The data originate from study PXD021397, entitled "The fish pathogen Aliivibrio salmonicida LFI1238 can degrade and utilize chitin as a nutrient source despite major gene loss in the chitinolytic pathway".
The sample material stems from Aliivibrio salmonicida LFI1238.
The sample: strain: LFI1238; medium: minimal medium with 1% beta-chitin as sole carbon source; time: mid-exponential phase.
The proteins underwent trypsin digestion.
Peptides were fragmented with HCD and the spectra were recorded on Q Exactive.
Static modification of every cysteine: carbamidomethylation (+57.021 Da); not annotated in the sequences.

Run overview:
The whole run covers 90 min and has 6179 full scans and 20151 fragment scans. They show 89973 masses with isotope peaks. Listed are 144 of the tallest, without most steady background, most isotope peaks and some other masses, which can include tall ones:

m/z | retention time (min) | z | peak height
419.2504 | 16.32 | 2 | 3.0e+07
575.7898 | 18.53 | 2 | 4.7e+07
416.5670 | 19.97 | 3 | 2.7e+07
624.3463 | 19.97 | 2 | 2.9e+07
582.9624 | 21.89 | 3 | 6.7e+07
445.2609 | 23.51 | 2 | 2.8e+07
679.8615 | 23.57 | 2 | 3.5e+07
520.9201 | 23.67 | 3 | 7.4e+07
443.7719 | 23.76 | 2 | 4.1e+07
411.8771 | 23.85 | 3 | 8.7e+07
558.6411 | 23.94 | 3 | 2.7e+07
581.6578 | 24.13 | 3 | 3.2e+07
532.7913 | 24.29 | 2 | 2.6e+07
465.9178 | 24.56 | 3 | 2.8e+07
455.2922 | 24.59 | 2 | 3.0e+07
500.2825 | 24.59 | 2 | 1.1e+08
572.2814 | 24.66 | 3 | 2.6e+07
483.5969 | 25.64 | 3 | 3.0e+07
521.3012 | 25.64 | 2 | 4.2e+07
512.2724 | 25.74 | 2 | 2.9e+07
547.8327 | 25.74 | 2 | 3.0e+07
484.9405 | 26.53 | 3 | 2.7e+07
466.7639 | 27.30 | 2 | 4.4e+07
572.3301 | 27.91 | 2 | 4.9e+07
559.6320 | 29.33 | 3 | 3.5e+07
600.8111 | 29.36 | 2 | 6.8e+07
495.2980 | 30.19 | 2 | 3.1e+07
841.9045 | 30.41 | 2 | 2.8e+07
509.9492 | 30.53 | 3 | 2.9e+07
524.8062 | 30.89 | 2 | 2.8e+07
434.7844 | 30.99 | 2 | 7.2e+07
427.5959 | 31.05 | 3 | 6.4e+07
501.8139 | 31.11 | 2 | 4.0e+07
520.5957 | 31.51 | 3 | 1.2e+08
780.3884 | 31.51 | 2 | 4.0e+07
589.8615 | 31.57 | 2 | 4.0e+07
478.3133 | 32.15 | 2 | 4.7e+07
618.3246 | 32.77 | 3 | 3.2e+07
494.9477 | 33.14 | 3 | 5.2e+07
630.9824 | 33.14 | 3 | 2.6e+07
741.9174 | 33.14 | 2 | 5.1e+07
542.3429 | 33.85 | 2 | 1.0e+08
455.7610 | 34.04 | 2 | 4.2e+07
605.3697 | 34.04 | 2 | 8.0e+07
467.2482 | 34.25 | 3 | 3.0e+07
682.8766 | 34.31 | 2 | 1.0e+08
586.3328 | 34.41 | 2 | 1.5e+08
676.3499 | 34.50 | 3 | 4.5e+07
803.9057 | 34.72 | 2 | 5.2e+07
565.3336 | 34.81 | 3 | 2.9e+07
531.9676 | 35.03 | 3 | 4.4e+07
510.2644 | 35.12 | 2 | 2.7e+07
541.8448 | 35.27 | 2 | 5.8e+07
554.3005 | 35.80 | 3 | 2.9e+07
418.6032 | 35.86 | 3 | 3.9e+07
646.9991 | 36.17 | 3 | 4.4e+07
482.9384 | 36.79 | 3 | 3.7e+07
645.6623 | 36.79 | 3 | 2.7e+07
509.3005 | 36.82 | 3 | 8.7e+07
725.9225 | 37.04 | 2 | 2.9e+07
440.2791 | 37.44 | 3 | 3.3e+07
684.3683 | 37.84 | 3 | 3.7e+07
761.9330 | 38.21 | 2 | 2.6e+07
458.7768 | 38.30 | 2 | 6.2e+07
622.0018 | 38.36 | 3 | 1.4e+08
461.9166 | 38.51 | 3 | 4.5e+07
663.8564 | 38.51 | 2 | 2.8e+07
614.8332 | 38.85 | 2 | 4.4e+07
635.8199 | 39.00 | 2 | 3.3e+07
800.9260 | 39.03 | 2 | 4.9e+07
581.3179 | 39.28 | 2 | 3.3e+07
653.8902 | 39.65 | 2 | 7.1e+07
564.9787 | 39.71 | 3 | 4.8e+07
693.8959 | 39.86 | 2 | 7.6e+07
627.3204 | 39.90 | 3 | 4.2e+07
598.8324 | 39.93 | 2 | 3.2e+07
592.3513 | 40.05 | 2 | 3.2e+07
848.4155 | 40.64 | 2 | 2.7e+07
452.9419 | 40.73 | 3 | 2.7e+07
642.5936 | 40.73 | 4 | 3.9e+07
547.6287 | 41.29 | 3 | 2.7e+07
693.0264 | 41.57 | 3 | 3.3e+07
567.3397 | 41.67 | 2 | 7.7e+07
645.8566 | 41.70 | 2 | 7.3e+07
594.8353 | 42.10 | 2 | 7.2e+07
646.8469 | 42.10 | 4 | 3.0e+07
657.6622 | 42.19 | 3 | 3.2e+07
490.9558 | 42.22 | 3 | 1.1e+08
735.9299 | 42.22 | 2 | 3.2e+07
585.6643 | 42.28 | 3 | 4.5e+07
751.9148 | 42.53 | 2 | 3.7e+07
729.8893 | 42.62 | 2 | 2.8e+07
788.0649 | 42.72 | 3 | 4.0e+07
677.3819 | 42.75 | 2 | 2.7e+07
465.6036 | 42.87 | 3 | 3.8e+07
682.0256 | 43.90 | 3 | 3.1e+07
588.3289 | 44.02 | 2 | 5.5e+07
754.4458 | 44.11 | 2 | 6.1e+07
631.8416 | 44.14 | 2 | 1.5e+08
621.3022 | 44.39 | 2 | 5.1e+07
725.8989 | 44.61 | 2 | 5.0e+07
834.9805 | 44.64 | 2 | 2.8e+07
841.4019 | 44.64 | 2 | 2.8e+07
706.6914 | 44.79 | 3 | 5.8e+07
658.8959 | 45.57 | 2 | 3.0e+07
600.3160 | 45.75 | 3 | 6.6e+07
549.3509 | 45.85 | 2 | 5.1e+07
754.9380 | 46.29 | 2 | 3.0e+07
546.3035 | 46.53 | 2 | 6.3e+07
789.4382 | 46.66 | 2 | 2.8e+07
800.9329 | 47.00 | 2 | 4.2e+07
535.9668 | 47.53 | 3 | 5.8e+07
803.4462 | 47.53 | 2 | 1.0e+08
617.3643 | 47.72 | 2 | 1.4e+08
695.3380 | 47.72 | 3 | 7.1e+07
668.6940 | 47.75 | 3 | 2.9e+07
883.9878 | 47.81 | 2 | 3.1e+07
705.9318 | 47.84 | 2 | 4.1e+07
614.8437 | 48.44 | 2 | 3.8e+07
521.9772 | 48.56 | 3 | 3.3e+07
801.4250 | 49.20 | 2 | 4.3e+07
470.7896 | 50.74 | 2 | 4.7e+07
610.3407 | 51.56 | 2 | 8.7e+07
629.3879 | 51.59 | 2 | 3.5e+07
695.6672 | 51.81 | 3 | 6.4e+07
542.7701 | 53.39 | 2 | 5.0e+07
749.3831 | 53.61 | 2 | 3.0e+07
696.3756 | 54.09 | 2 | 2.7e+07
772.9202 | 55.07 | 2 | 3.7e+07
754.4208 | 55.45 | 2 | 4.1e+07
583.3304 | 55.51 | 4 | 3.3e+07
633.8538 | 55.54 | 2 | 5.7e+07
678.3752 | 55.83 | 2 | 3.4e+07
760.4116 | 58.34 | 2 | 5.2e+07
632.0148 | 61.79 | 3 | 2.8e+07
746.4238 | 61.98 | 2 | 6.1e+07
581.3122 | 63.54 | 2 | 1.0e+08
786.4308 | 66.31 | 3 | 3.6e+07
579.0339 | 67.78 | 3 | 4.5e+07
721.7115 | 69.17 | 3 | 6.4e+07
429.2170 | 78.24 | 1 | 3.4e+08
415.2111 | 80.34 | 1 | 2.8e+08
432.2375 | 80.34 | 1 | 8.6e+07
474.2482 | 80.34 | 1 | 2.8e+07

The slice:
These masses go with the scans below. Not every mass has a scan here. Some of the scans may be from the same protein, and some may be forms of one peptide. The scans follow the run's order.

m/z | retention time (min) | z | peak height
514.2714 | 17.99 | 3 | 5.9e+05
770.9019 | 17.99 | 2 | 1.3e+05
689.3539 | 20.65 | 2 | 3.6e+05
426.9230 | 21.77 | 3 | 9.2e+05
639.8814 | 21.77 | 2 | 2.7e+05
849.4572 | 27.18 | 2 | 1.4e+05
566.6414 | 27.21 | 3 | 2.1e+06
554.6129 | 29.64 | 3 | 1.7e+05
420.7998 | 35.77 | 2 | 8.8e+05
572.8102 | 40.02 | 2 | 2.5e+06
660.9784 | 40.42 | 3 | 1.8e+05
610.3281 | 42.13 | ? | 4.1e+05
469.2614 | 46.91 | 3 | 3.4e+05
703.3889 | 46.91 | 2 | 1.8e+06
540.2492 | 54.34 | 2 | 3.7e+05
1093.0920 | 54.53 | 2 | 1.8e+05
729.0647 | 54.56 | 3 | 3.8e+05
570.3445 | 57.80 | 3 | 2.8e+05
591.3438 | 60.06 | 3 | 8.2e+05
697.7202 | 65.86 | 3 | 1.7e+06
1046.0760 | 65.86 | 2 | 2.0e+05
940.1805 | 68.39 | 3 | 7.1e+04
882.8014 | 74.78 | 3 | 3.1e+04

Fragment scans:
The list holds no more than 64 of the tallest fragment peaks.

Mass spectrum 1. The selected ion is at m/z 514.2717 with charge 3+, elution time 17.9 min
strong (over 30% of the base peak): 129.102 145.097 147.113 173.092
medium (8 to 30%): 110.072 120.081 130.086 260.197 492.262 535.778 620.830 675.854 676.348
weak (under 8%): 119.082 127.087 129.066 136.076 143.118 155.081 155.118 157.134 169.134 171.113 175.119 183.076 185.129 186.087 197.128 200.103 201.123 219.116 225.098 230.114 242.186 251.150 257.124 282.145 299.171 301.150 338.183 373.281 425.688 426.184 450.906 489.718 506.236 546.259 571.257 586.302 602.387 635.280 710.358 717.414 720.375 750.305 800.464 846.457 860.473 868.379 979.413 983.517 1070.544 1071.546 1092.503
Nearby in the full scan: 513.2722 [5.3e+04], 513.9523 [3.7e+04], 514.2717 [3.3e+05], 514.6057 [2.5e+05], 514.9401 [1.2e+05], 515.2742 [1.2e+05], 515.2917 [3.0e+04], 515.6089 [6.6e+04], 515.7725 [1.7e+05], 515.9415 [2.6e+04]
Potential peptides: {"TAQGLSHEDTQLLK": "99%"}
Source protein: Phage shock protein B (pspB, B6ERA5)
What each peak is:
- 110.072: imm H
- 129.102: y1-18
- 130.086: y1-17
- 143.118: int GL-28
- 145.097: a2
- 147.113: y1
- 155.081: b2-18
- 171.113: int GL
- 173.092: b2
- 186.087: int QG
- 200.103: int AQ
- 201.123: int LS
- 225.098: int SH
- 230.114: int TQ
- 242.186: y2-18
- 257.124: int AQG
- 260.197: y2
- 299.171: int QGL
- 301.150: b3
- 338.183: int LSH
- 373.281: y3
- 492.262: y8^2
- 535.778: y9^2
- 602.387: y5
- 620.830: y11^2
- 675.854: y12-18^2
- 676.348: y12-17^2
- 717.414: y6
- 720.375: y13^2
- 846.457: y7
- 983.517: y8
- 1070.544: y9
- 1071.546: y9 isotope

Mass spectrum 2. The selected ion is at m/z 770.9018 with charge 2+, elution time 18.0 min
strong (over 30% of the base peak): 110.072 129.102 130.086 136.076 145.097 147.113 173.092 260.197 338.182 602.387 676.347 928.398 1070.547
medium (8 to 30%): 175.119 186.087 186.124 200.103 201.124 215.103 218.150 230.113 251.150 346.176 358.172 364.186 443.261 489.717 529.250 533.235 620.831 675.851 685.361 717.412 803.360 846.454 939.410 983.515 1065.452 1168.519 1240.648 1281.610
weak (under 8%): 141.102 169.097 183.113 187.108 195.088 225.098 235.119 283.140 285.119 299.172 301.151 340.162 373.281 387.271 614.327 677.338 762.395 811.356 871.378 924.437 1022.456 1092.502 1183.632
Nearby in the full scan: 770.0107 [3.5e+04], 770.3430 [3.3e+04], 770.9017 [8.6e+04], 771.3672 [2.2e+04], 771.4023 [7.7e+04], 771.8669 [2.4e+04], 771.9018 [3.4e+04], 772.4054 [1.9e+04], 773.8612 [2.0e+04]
The same neutral mass as scan 1, at another charge and at about the same time. Recurring here: scan 1's y2, y3, y5, y6, y7, y8, y9 and y11^2.
Potential peptides: {"TAQGLSHEDTQLLK": "99%"}
Source protein: Phage shock protein B (pspB, B6ERA5)
What each peak is:
- 110.072: imm H
- 129.102: y1-18
- 130.086: y1-17
- 145.097: a2
- 147.113: y1
- 173.092: b2
- 183.113: int LS-18
- 186.087: int QG
- 200.103: int AQ
- 201.124: int LS
- 225.098: int SH
- 230.113: int TQ
- 260.197: y2
- 283.140: b3-18
- 299.172: int QGL
- 301.151: b3
- 338.182: int LSH
- 340.162: b4-18
- 358.172: b4
- 373.281: y3
- 602.387: y5
- 620.831: y11^2
- 675.851: y12-18^2
- 676.347: y12-17^2
- 677.338: b7-18
- 717.412: y6
- 762.395: p-17^2
- 846.454: y7
- 939.410: b9
- 983.515: y8
- 1022.456: b10-18
- 1070.547: y9
- 1168.519: b11
- 1183.632: y10
- 1240.648: y11
- 1281.610: b12

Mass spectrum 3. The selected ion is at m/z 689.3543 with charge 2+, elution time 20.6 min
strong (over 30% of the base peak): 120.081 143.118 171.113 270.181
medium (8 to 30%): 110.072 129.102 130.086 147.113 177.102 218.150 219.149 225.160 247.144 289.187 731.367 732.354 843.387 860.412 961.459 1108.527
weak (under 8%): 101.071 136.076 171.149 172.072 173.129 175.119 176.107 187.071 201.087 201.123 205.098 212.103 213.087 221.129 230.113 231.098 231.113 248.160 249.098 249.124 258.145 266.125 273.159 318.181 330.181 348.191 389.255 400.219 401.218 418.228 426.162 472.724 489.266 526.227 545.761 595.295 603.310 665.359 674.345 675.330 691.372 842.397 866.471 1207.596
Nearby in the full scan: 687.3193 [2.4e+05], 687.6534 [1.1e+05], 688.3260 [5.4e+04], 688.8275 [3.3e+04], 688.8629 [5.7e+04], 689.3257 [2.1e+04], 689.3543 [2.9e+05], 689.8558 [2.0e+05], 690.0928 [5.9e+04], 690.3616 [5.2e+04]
Potential peptides: {"ELNDFIQTQAAK": "99%"}
Source protein: N-acetyltransferase domain-containing protein (VSAL_II0540, B6ERG1)
What each peak is:
- 101.071: imm Q
- 120.081: imm F
- 129.102: y1-18
- 130.086: y1-17
- 147.113: y1
- 201.123: y2-17
- 218.150: y2
- 289.187: y3
- 400.219: y4-17
- 732.354: b6
- 842.397: b7-18
- 843.387: b7-17
- 860.412: b7
- 961.459: b8

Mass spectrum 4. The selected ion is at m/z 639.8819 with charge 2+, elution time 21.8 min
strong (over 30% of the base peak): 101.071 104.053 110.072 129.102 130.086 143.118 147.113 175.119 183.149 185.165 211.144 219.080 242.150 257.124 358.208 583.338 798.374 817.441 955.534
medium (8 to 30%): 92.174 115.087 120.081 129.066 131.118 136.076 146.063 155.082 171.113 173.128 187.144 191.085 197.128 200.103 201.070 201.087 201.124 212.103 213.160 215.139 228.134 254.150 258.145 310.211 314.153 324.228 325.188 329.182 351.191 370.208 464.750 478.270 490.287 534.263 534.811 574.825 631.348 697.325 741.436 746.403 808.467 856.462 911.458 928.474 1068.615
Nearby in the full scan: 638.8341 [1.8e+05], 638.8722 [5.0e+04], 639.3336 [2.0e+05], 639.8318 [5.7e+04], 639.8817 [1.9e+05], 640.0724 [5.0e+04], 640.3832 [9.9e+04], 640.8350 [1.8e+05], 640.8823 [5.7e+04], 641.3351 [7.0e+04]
Potential peptides: {"LPLVDNRLPNK": "99%"}
Source protein: Membrane protein (VSAL_II0322, B6EQU8)
What each peak is:
- 129.102: y1-18
- 130.086: y1-17
- 147.113: y1
- 183.149: a2
- 211.144: b2
- 310.211: int PLV
- 324.228: b3
- 325.188: int LPN
- 358.208: y3
- 478.270: y8^2
- 534.811: y9^2
- 574.825: y10-17^2
- 583.338: y10^2
- 741.436: y6
- 808.467: b7
- 856.462: y7
- 955.534: y8
- 1068.615: y9

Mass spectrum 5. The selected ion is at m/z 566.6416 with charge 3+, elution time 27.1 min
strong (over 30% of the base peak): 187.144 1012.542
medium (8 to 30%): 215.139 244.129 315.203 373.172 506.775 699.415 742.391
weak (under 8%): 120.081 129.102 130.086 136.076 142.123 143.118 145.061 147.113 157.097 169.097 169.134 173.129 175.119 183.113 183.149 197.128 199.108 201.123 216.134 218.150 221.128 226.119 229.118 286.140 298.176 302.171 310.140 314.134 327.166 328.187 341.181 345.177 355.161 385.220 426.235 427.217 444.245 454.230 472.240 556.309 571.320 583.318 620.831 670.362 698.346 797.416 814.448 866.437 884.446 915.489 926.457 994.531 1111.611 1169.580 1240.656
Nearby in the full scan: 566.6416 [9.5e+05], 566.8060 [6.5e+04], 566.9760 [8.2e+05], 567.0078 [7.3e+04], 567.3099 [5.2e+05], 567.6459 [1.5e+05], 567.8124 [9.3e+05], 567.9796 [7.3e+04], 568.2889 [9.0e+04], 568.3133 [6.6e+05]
Potential peptides: {"TISGVEVPTDLRDPAK": "99%"}
Source protein: Membrane protein (VSAL_II0322, B6EQU8)
What each peak is:
- 129.102: y1-18
- 130.086: y1-17
- 145.061: int SG
- 147.113: y1
- 157.097: int GV
- 169.097: int PA
- 187.144: a2
- 197.128: b2-18
- 199.108: int PT
- 201.123: y2-17
- 215.139: b2
- 218.150: y2
- 226.119: int SGV-18
- 229.118: int VE
- 244.129: int SGV
- 286.140: int GVE
- 298.176: y3-17
- 302.171: b3
- 314.134: int PTD
- 315.203: y3
- 328.187: int VEV
- 341.181: b4-18
- 373.172: int SGVE
- 385.220: int DLR
- 427.217: int EVPT
- 506.775: y9^2
- 556.309: y10^2
- 583.318: int PTDLR
- 620.831: y11^2
- 670.362: y12^2
- 698.346: int PTDLRD
- 699.415: y6
- 742.391: y14^2
- 797.416: y7-17
- 814.448: y7
- 915.489: y8
- 994.531: y9-18
- 1012.542: y9
- 1111.611: y10
- 1240.656: y11

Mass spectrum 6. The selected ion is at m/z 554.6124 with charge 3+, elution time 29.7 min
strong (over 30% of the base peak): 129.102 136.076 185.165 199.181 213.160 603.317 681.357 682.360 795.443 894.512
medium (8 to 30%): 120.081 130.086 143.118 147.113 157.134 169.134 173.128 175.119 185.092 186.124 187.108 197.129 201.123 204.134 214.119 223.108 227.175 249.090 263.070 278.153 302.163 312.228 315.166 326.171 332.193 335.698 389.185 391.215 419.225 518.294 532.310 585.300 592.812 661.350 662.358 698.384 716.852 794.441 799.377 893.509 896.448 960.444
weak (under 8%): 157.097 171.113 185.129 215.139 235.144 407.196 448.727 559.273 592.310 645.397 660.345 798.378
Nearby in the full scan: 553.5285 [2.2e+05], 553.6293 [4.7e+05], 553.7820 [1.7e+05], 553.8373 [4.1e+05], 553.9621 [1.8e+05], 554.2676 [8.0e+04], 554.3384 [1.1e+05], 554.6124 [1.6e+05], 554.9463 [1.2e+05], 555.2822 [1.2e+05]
Potential peptides: {"ALRDEIM[Oxidation]DVPVEMK": "99%"}
Source protein: Flagellar motor switch protein FliM (fliM, B6EJD1)
What each peak is:
- 129.102: y1-18
- 130.086: y1-17
- 147.113: y1
- 157.134: a2
- 185.129: b2
- 278.153: y2
- 302.163: y5^2
- 326.171: int PVE
- 389.185: y3-18
- 407.196: y3
- 585.300: b5
- 603.317: y5
- 681.357: b6-17
- 698.384: b6
- 896.448: b8-64
- 960.444: b8

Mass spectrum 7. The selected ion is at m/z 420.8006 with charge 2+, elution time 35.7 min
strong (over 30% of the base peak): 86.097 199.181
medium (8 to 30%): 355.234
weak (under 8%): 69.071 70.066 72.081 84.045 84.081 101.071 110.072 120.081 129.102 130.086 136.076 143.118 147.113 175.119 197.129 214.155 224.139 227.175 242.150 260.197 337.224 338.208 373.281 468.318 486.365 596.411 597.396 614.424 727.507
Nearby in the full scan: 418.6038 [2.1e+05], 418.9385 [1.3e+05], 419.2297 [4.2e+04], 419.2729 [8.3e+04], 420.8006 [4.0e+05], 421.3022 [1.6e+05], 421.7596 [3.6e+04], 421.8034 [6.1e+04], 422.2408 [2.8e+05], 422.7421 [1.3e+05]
Potential peptides: {"IIQLLLK": "95%"}
Source protein: Flagellar motor switch protein FliM (fliM, B6EJD1)
What each peak is:
- 84.045: imm Q-17
- 84.081: imm K-17
- 86.097: imm L/I
- 101.071: imm Q
- 129.102: y1-18
- 130.086: y1-17
- 147.113: y1
- 199.181: a2
- 214.155: int IQ-28
- 227.175: b2
- 242.150: int IQ
- 260.197: y2
- 337.224: b3-18
- 338.208: b3-17
- 355.234: b3
- 373.281: y3
- 468.318: b4
- 486.365: y4
- 597.396: y5-17
- 614.424: y5
- 727.507: y6

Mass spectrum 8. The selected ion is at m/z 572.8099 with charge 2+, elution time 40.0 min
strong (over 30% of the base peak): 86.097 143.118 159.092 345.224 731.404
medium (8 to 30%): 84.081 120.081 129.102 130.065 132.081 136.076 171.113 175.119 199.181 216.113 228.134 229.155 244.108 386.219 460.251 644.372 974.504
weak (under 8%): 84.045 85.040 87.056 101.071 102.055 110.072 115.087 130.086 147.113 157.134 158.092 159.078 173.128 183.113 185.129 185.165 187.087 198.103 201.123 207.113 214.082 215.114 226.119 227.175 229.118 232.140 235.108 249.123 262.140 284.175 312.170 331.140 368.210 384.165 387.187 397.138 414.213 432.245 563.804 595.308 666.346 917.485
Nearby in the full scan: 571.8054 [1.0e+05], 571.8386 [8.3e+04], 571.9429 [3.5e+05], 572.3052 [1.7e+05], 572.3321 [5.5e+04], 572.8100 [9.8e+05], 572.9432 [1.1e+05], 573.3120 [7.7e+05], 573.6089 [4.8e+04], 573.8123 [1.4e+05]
Potential peptides: {"GIGWSAIDIGR": "99%"}
Source protein: Membrane protein (VSAL_II0322, B6EQU8)
What each peak is:
- 86.097: imm L/I
- 143.118: a2
- 157.134: int AI-28
- 158.092: y1-17
- 159.078: int SA
- 159.092: imm W
- 171.113: b2
- 175.119: y1
- 185.129: int AI
- 201.123: int ID-28
- 215.114: y2-17
- 216.113: int GW-28
- 228.134: b3
- 229.118: int ID
- 232.140: y2
- 244.108: int GW
- 331.140: int GWS
- 345.224: y3
- 386.219: a4
- 387.187: int SAID
- 414.213: b4
- 460.251: y4
- 563.804: p-18^2
- 644.372: y6
- 731.404: y7
- 917.485: y8
- 974.504: y9

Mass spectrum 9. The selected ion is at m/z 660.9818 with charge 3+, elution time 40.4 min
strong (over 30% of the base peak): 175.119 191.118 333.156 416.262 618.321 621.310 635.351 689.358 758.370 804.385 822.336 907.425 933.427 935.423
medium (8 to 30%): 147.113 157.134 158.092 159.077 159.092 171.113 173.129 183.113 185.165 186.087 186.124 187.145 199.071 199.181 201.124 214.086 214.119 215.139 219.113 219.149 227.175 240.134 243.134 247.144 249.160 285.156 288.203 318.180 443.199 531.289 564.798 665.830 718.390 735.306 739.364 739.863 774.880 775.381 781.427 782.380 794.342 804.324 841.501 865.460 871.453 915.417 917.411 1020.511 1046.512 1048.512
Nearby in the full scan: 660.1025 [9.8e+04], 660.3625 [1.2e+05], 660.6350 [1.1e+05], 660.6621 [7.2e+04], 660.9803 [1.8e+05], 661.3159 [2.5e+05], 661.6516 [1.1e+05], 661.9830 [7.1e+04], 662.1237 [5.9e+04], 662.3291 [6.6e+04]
Potential peptides: {"GRNDYESLIEDASDQLR": "99%"}
Source protein: Pantothenate synthetase (panC, B6ELE2)
What each peak is:
- 158.092: y1-17
- 159.077: int AS
- 173.129: int SL-28
- 175.119: y1
- 183.113: int SL-18
- 199.181: int LI-28
- 201.124: int SL
- 215.139: int IE-28
- 227.175: int LI
- 243.134: int IE
- 288.203: y2
- 416.262: y3
- 443.199: b4
- 531.289: y4
- 618.321: y5
- 689.358: y6
- 735.306: b6
- 794.342: a7
- 804.324: b7-18
- 804.385: y7
- 822.336: b7
- 907.425: a8
- 915.417: y8-18
- 917.411: b8-18
- 933.427: y8
- 935.423: b8
- 1020.511: a9
- 1046.512: y9
- 1048.512: b9
Apparently also in the isolation window: FANVAFSDGSLLHGFNQR, charge 3, m/z 660.66; its peaks: b2 219.113, b3 333.156, y5 621.310, y6 758.370, y7 871.453

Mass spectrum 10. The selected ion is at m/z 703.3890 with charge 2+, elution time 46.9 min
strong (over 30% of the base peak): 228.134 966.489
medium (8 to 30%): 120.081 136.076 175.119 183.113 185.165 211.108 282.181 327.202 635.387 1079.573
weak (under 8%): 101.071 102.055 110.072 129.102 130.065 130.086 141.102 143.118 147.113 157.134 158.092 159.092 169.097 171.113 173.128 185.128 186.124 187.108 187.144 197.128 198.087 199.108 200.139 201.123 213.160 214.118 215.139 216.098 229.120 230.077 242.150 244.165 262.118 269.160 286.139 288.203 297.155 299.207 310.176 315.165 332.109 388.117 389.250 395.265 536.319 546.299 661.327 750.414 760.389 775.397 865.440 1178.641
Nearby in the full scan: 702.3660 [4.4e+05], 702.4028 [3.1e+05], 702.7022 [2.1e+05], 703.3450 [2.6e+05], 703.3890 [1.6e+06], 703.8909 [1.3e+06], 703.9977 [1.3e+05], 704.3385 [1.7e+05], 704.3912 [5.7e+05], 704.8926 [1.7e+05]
Potential peptides: {"LNVITDDVFTIR": "99%"}
Source protein: Membrane protein (VSAL_II0322, B6EQU8)
What each peak is:
- 120.081: imm F
- 158.092: y1-17
- 175.119: y1
- 185.165: int VI-28
- 186.124: int NV-28
- 187.144: int IT-28
- 197.128: int IT-18
- 200.139: a2
- 211.108: b2-17
- 213.160: int VI
- 214.118: int NV
- 215.139: int IT
- 228.134: b2
- 288.203: y2
- 299.207: a3
- 310.176: b3-17
- 327.202: b3
- 332.109: int TDD
- 389.250: y3
- 536.319: y4
- 635.387: y5
- 750.414: y6
- 865.440: y7
- 966.489: y8
- 1079.573: y9
- 1178.641: y10

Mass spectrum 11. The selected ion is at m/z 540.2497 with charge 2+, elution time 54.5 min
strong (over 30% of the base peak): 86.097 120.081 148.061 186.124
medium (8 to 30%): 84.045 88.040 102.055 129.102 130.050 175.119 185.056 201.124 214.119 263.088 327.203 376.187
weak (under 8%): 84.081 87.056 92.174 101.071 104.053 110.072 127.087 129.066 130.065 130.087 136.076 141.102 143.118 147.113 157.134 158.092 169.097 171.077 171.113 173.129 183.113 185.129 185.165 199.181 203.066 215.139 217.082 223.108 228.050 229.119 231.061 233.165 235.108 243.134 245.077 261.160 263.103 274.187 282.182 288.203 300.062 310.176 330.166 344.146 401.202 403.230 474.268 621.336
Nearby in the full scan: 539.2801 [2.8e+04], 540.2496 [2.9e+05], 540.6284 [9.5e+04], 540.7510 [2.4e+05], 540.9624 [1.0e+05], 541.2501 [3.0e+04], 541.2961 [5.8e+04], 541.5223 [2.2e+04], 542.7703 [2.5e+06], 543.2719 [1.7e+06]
Potential peptides: {"NVLFDLDDE": "98%"}
Source protein: Flagellar motor switch protein FliM (fliM, B6EJD1)
What each peak is:
- 84.045: imm E-18
- 86.097: imm L/I
- 87.056: a1
- 88.040: imm D
- 102.055: imm E
- 120.081: imm F
- 130.050: y1-18
- 148.061: y1
- 186.124: a2
- 201.124: int DL-28
- 203.066: int DD-28
- 214.119: b2
- 229.119: int DL
- 231.061: int DD
- 233.165: int LF-28
- 235.108: int FD-28
- 245.077: y2-18
- 261.160: int LF
- 263.088: y2
- 263.103: int FD
- 310.176: b3-17
- 327.203: b3
- 344.146: int DLD
- 376.187: int LFD
- 474.268: b4

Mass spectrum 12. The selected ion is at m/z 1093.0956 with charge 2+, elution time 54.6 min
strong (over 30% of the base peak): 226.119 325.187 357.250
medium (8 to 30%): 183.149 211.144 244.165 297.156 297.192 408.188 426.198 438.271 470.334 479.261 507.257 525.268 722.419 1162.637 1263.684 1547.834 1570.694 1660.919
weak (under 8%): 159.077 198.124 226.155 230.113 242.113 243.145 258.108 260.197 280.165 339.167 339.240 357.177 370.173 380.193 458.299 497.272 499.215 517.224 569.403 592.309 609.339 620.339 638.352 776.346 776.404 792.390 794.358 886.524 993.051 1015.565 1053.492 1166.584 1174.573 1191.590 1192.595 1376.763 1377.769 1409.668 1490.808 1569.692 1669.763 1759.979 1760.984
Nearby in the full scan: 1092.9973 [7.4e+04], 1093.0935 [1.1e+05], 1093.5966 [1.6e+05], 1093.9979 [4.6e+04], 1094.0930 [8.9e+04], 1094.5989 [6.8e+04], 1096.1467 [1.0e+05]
Potential peptides: {"EAPQVLGNITFESTEVIPLK": "99%"}
Source protein: Membrane protein (VSAL_II0322, B6EQU8)
What each peak is:
- 183.149: int IP-28
- 198.124: int PQ-28
- 211.144: int IP
- 226.119: int PQ
- 260.197: y2
- 297.156: int APQ
- 325.187: int PQV
- 339.240: y3-18
- 357.250: y3
- 408.188: b4-18
- 426.198: b4
- 438.271: int PQVL
- 470.334: y4
- 497.272: a5
- 507.257: b5-18
- 525.268: b5
- 569.403: y5
- 609.339: int PQVLGN
- 620.339: b6-18
- 638.352: b6
- 792.390: b8-17
- 886.524: y8
- 993.051: y18^2
- 1015.565: y9
- 1162.637: y10
- 1263.684: y11
- 1376.763: y12
- 1377.769: y12 isotope
- 1490.808: y13
- 1547.834: y14
- 1660.919: y15
- 1759.979: y16
- 1760.984: y16 isotope

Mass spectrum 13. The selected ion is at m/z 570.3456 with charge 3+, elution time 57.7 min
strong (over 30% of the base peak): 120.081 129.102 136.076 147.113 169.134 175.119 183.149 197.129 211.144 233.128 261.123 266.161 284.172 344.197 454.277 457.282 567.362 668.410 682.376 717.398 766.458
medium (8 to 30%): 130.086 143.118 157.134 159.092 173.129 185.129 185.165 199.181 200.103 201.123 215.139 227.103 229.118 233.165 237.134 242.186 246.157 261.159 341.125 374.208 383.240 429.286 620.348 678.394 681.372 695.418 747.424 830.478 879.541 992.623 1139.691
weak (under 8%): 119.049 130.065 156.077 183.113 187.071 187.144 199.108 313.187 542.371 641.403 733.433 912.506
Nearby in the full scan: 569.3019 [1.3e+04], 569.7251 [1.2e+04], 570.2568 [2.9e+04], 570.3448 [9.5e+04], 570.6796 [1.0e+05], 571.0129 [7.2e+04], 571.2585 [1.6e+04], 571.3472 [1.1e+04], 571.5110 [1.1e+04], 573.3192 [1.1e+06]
Potential peptides: {"YPIPVFLLAQLAVHK": "99%"}
Source protein: N-acetyltransferase domain-containing protein (VSAL_II0540, B6ERG1)
What each peak is:
- 120.081: imm F
- 129.102: y1-18
- 130.086: y1-17
- 136.076: imm Y
- 147.113: y1
- 157.134: int LA-28
- 169.134: int PV-28
- 183.149: int PI-28
- 185.129: int LA
- 197.129: int PV
- 200.103: int AQ
- 211.144: int PI
- 233.128: a2
- 233.165: int FL-28
- 237.134: int VH
- 261.123: b2
- 261.159: int FL
- 266.161: y2-18
- 284.172: y2
- 313.187: int LAQ
- 344.197: int PVF
- 374.208: b3
- 383.240: y3
- 454.277: y4
- 457.282: int IPVF
- 567.362: y5
- 641.403: int PVFLLA
- 668.410: y12^2
- 678.394: y6-17
- 695.418: y6
- 717.398: b6
- 766.458: y7
- 830.478: b7
- 879.541: y8
- 992.623: y9
- 1139.691: y10

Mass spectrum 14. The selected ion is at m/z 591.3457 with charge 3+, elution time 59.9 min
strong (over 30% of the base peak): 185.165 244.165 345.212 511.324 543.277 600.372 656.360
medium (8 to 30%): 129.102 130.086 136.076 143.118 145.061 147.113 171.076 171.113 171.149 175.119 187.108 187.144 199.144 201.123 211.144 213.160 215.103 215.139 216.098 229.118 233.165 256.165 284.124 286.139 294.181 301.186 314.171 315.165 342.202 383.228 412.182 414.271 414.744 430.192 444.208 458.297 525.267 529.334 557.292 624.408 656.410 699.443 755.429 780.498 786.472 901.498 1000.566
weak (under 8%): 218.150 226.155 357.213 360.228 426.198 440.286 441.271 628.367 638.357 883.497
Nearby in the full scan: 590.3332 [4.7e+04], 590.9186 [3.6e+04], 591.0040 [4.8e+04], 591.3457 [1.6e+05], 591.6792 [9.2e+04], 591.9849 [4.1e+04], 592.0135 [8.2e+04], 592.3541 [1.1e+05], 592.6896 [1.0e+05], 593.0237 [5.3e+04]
Potential peptides: no reliable match

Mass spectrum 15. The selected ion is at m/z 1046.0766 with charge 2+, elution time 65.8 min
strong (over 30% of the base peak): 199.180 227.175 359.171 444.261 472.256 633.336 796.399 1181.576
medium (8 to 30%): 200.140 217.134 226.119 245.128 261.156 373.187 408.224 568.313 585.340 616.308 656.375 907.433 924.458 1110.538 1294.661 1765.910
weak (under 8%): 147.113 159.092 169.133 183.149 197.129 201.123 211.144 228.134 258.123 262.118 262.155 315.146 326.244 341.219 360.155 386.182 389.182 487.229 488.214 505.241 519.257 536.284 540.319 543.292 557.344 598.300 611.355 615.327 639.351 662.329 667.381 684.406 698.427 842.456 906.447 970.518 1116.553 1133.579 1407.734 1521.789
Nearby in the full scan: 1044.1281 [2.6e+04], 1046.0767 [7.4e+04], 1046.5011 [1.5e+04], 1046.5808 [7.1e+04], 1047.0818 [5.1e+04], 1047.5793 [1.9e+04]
Potential peptides: {"ILVPFNIIAWQYPQFNK": "99%"}
Source protein: Membrane protein (VSAL_II0322, B6EQU8)
What each peak is:
- 147.113: y1
- 159.092: imm W
- 169.133: int VP-28
- 197.129: int VP
- 199.180: a2
- 200.140: int NI-28
- 217.134: int PF-28
- 226.119: int PQ
- 227.175: b2
- 228.134: int NI
- 245.128: int PF
- 258.123: int AW
- 261.156: y2
- 262.118: int FN
- 315.146: int WQ
- 326.244: b3
- 341.219: int NII
- 359.171: int PFN
- 373.187: int PQF
- 386.182: int AWQ
- 389.182: int QYP
- 408.224: y3
- 472.256: int PFNI
- 487.229: int PQFN
- 519.257: y4-17
- 536.284: y4
- 585.340: int PFNII
- 616.308: y5-17
- 633.336: y5
- 656.375: int PFNIIA
- 667.381: b6-17
- 684.406: b6
- 796.399: y6
- 907.433: y7-17
- 924.458: y7
- 1110.538: y8
- 1181.576: y9
- 1294.661: y10
- 1407.734: y11
- 1521.789: y12
- 1765.910: y14

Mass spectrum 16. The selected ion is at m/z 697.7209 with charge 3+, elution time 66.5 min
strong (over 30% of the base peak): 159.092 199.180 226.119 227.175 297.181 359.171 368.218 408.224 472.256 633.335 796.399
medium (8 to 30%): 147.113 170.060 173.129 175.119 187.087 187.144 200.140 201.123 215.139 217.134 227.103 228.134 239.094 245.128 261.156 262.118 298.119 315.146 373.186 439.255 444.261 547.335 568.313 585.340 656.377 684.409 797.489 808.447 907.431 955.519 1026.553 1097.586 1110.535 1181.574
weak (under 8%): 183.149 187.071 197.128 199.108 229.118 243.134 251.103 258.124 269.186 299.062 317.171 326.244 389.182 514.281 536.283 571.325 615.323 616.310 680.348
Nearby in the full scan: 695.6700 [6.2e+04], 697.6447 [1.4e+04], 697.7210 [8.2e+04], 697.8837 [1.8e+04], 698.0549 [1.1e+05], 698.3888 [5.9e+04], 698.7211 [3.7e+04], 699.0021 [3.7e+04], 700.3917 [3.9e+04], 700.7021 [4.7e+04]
Same neutral mass as scan 15, in a different charge state. Shared peaks include scan 15's y1, y2, y3, y4, y5, y6, y8 and y9.
Potential peptides: {"ILVPFNIIAWQYPQFNK": "99%"}
Source protein: Membrane protein (VSAL_II0322, B6EQU8)
What each peak is:
- 147.113: y1
- 159.092: imm W
- 199.180: a2
- 227.175: b2
- 261.156: y2
- 317.171: y5^2
- 326.244: b3
- 359.171: int PFN
- 373.186: int PQF
- 389.182: int QYP
- 408.224: y3
- 472.256: int PFNI
- 536.283: y4
- 585.340: int PFNII
- 616.310: y5-17
- 633.335: y5
- 656.377: int PFNIIA
- 684.409: b6
- 796.399: y6
- 797.489: b7
- 907.431: y7-17
- 1110.535: y8
- 1181.574: y9

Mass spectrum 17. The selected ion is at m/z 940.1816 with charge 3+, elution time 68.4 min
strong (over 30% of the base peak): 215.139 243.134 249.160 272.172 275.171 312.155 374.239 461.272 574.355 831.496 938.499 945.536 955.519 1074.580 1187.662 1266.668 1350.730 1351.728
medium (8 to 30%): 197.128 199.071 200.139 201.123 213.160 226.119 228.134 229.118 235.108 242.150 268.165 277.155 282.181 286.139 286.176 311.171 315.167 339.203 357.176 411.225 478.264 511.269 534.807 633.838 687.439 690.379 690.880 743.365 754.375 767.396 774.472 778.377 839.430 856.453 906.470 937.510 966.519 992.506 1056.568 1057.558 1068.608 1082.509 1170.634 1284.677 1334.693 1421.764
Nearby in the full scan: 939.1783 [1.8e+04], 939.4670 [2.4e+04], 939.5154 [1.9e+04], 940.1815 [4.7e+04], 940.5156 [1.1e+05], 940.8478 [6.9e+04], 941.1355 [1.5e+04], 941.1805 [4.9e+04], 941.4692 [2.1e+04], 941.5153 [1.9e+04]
Potential peptides: {"AITANTNGIVLESLAYIENGSLLSVGAK": "99%"}
Source protein: Membrane protein (VSAL_II0322, B6EQU8)
What each peak is:
- 197.128: int IT-18
- 200.139: y2-18
- 201.123: y2-17
- 213.160: int IV
- 215.139: int IT
- 228.134: int VGA
- 235.108: int AY
- 243.134: int LE
- 249.160: int YI-28
- 268.165: b3-18
- 275.171: y3
- 277.155: int YI
- 286.176: b3
- 315.167: int SVGA
- 339.203: b4-18
- 357.176: int IEN
- 374.239: y4
- 461.272: y5
- 574.355: y6
- 687.439: y7
- 743.365: b8
- 774.472: y8
- 831.496: y9
- 839.430: b9-17
- 856.453: b9
- 937.510: b10-18
- 938.499: b10-17
- 945.536: y10
- 955.519: b10
- 1056.568: y11-18
- 1057.558: y11-17
- 1068.608: b11
- 1074.580: y11
- 1170.634: y12-17
- 1187.662: y12
- 1266.668: b13-18
- 1284.677: b13
- 1350.730: y13
- 1351.728: y13 isotope
- 1421.764: y14

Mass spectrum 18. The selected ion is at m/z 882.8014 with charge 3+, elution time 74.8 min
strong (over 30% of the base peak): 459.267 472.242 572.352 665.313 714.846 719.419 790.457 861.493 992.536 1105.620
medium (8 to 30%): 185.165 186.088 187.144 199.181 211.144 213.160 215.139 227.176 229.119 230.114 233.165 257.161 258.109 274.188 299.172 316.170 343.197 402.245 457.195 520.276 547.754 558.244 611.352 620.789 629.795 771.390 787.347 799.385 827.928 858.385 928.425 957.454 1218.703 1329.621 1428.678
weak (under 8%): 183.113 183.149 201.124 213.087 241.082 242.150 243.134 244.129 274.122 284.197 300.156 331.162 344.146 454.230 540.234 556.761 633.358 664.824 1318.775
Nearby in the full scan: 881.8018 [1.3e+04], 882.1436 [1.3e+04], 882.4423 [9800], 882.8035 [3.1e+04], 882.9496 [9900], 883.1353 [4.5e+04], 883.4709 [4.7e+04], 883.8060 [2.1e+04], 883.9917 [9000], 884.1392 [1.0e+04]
Potential peptides: {"TLQEPTEETTQAVILMAAFLGQVR": "99%"}
Source protein: Pantothenate synthetase (panC, B6ELE2)
What each peak is:
- 185.165: int VI-28
- 186.088: int GQ
- 187.144: a2
- 199.181: int IL-28
- 213.160: int VI
- 215.139: b2
- 227.176: int IL
- 230.114: int TQ
- 242.150: int LQ
- 257.161: y2-17
- 258.109: int QE
- 274.122: int MAA
- 274.188: y2
- 284.197: int AVI
- 299.172: int QAV
- 316.170: int LMA
- 331.162: int TTQ
- 343.197: b3
- 402.245: y3
- 454.230: b4-18
- 457.195: int EPTE
- 459.267: y4
- 472.242: b4
- 558.244: int PTEET
- 572.352: y5
- 719.419: y6
- 771.390: a7
- 790.457: y7
- 799.385: b7
- 861.493: y8
- 928.425: b8
- 992.536: y9
- 1105.620: y10
- 1218.703: y11
- 1329.621: b12
- 1428.678: b13

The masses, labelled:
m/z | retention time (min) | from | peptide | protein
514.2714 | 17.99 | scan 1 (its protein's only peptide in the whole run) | TAQGLSHEDTQLLK | pspB (rests on one peptide)
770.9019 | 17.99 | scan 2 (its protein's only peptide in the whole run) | TAQGLSHEDTQLLK | pspB (rests on one peptide)
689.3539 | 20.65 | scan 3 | ELNDFIQTQAAK | N-acetyltransferase domain-containing protein (B6ERG1)
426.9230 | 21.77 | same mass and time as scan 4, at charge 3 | LPLVDNRLPNK | Membrane protein (B6EQU8)
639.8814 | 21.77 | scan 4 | LPLVDNRLPNK | Membrane protein (B6EQU8)
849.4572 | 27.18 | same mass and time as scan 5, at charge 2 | TISGVEVPTDLRDPAK | Membrane protein (B6EQU8)
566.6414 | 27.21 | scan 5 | TISGVEVPTDLRDPAK | Membrane protein (B6EQU8)
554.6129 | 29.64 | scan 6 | ALRDEIM[Oxidation]DVPVEMK | fliM
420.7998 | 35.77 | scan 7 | IIQLLLK | fliM
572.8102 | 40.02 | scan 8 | GIGWSAIDIGR | Membrane protein (B6EQU8)
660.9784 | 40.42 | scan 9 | GRNDYESLIEDASDQLR | panC
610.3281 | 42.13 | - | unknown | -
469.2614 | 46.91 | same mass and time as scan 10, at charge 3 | LNVITDDVFTIR | Membrane protein (B6EQU8)
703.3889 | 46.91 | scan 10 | LNVITDDVFTIR | Membrane protein (B6EQU8)
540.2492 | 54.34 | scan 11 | NVLFDLDDE | fliM
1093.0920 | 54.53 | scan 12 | EAPQVLGNITFESTEVIPLK | Membrane protein (B6EQU8)
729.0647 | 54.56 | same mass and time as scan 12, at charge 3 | EAPQVLGNITFESTEVIPLK | Membrane protein (B6EQU8)
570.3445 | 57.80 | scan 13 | YPIPVFLLAQLAVHK | N-acetyltransferase domain-containing protein (B6ERG1)
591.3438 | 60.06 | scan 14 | unknown | -
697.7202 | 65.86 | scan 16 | ILVPFNIIAWQYPQFNK | Membrane protein (B6EQU8)
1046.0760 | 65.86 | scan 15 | ILVPFNIIAWQYPQFNK | Membrane protein (B6EQU8)
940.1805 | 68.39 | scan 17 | AITANTNGIVLESLAYIENGSLLSVGAK | Membrane protein (B6EQU8)
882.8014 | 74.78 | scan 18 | TLQEPTEETTQAVILMAAFLGQVR | panC

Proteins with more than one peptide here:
- Scans 3 and 13: 2 peptides of N-acetyltransferase domain-containing protein (VSAL_II0540, B6ERG1). These scans cover residues 26-37 and 89-103 of its 176 residues.
- Scans 4, 5, 8, 10, 12, 15, 16 and 17: 7 peptides of Membrane protein (VSAL_II0322, B6EQU8). These scans cover residues 34-53, 111-122, 133-143, 163-190, 261-276 and 412-439 of its 439 residues.
- Scans 6, 7 and 11: 3 peptides of Flagellar motor switch protein FliM (fliM, B6EJD1). These scans cover residues 152-158, 247-260 and 335-343 of its 343 residues.
- Scans 9 and 18: 2 peptides of Pantothenate synthetase (panC, B6ELE2). These scans cover residues 218-234 and 250-273 of its 298 residues.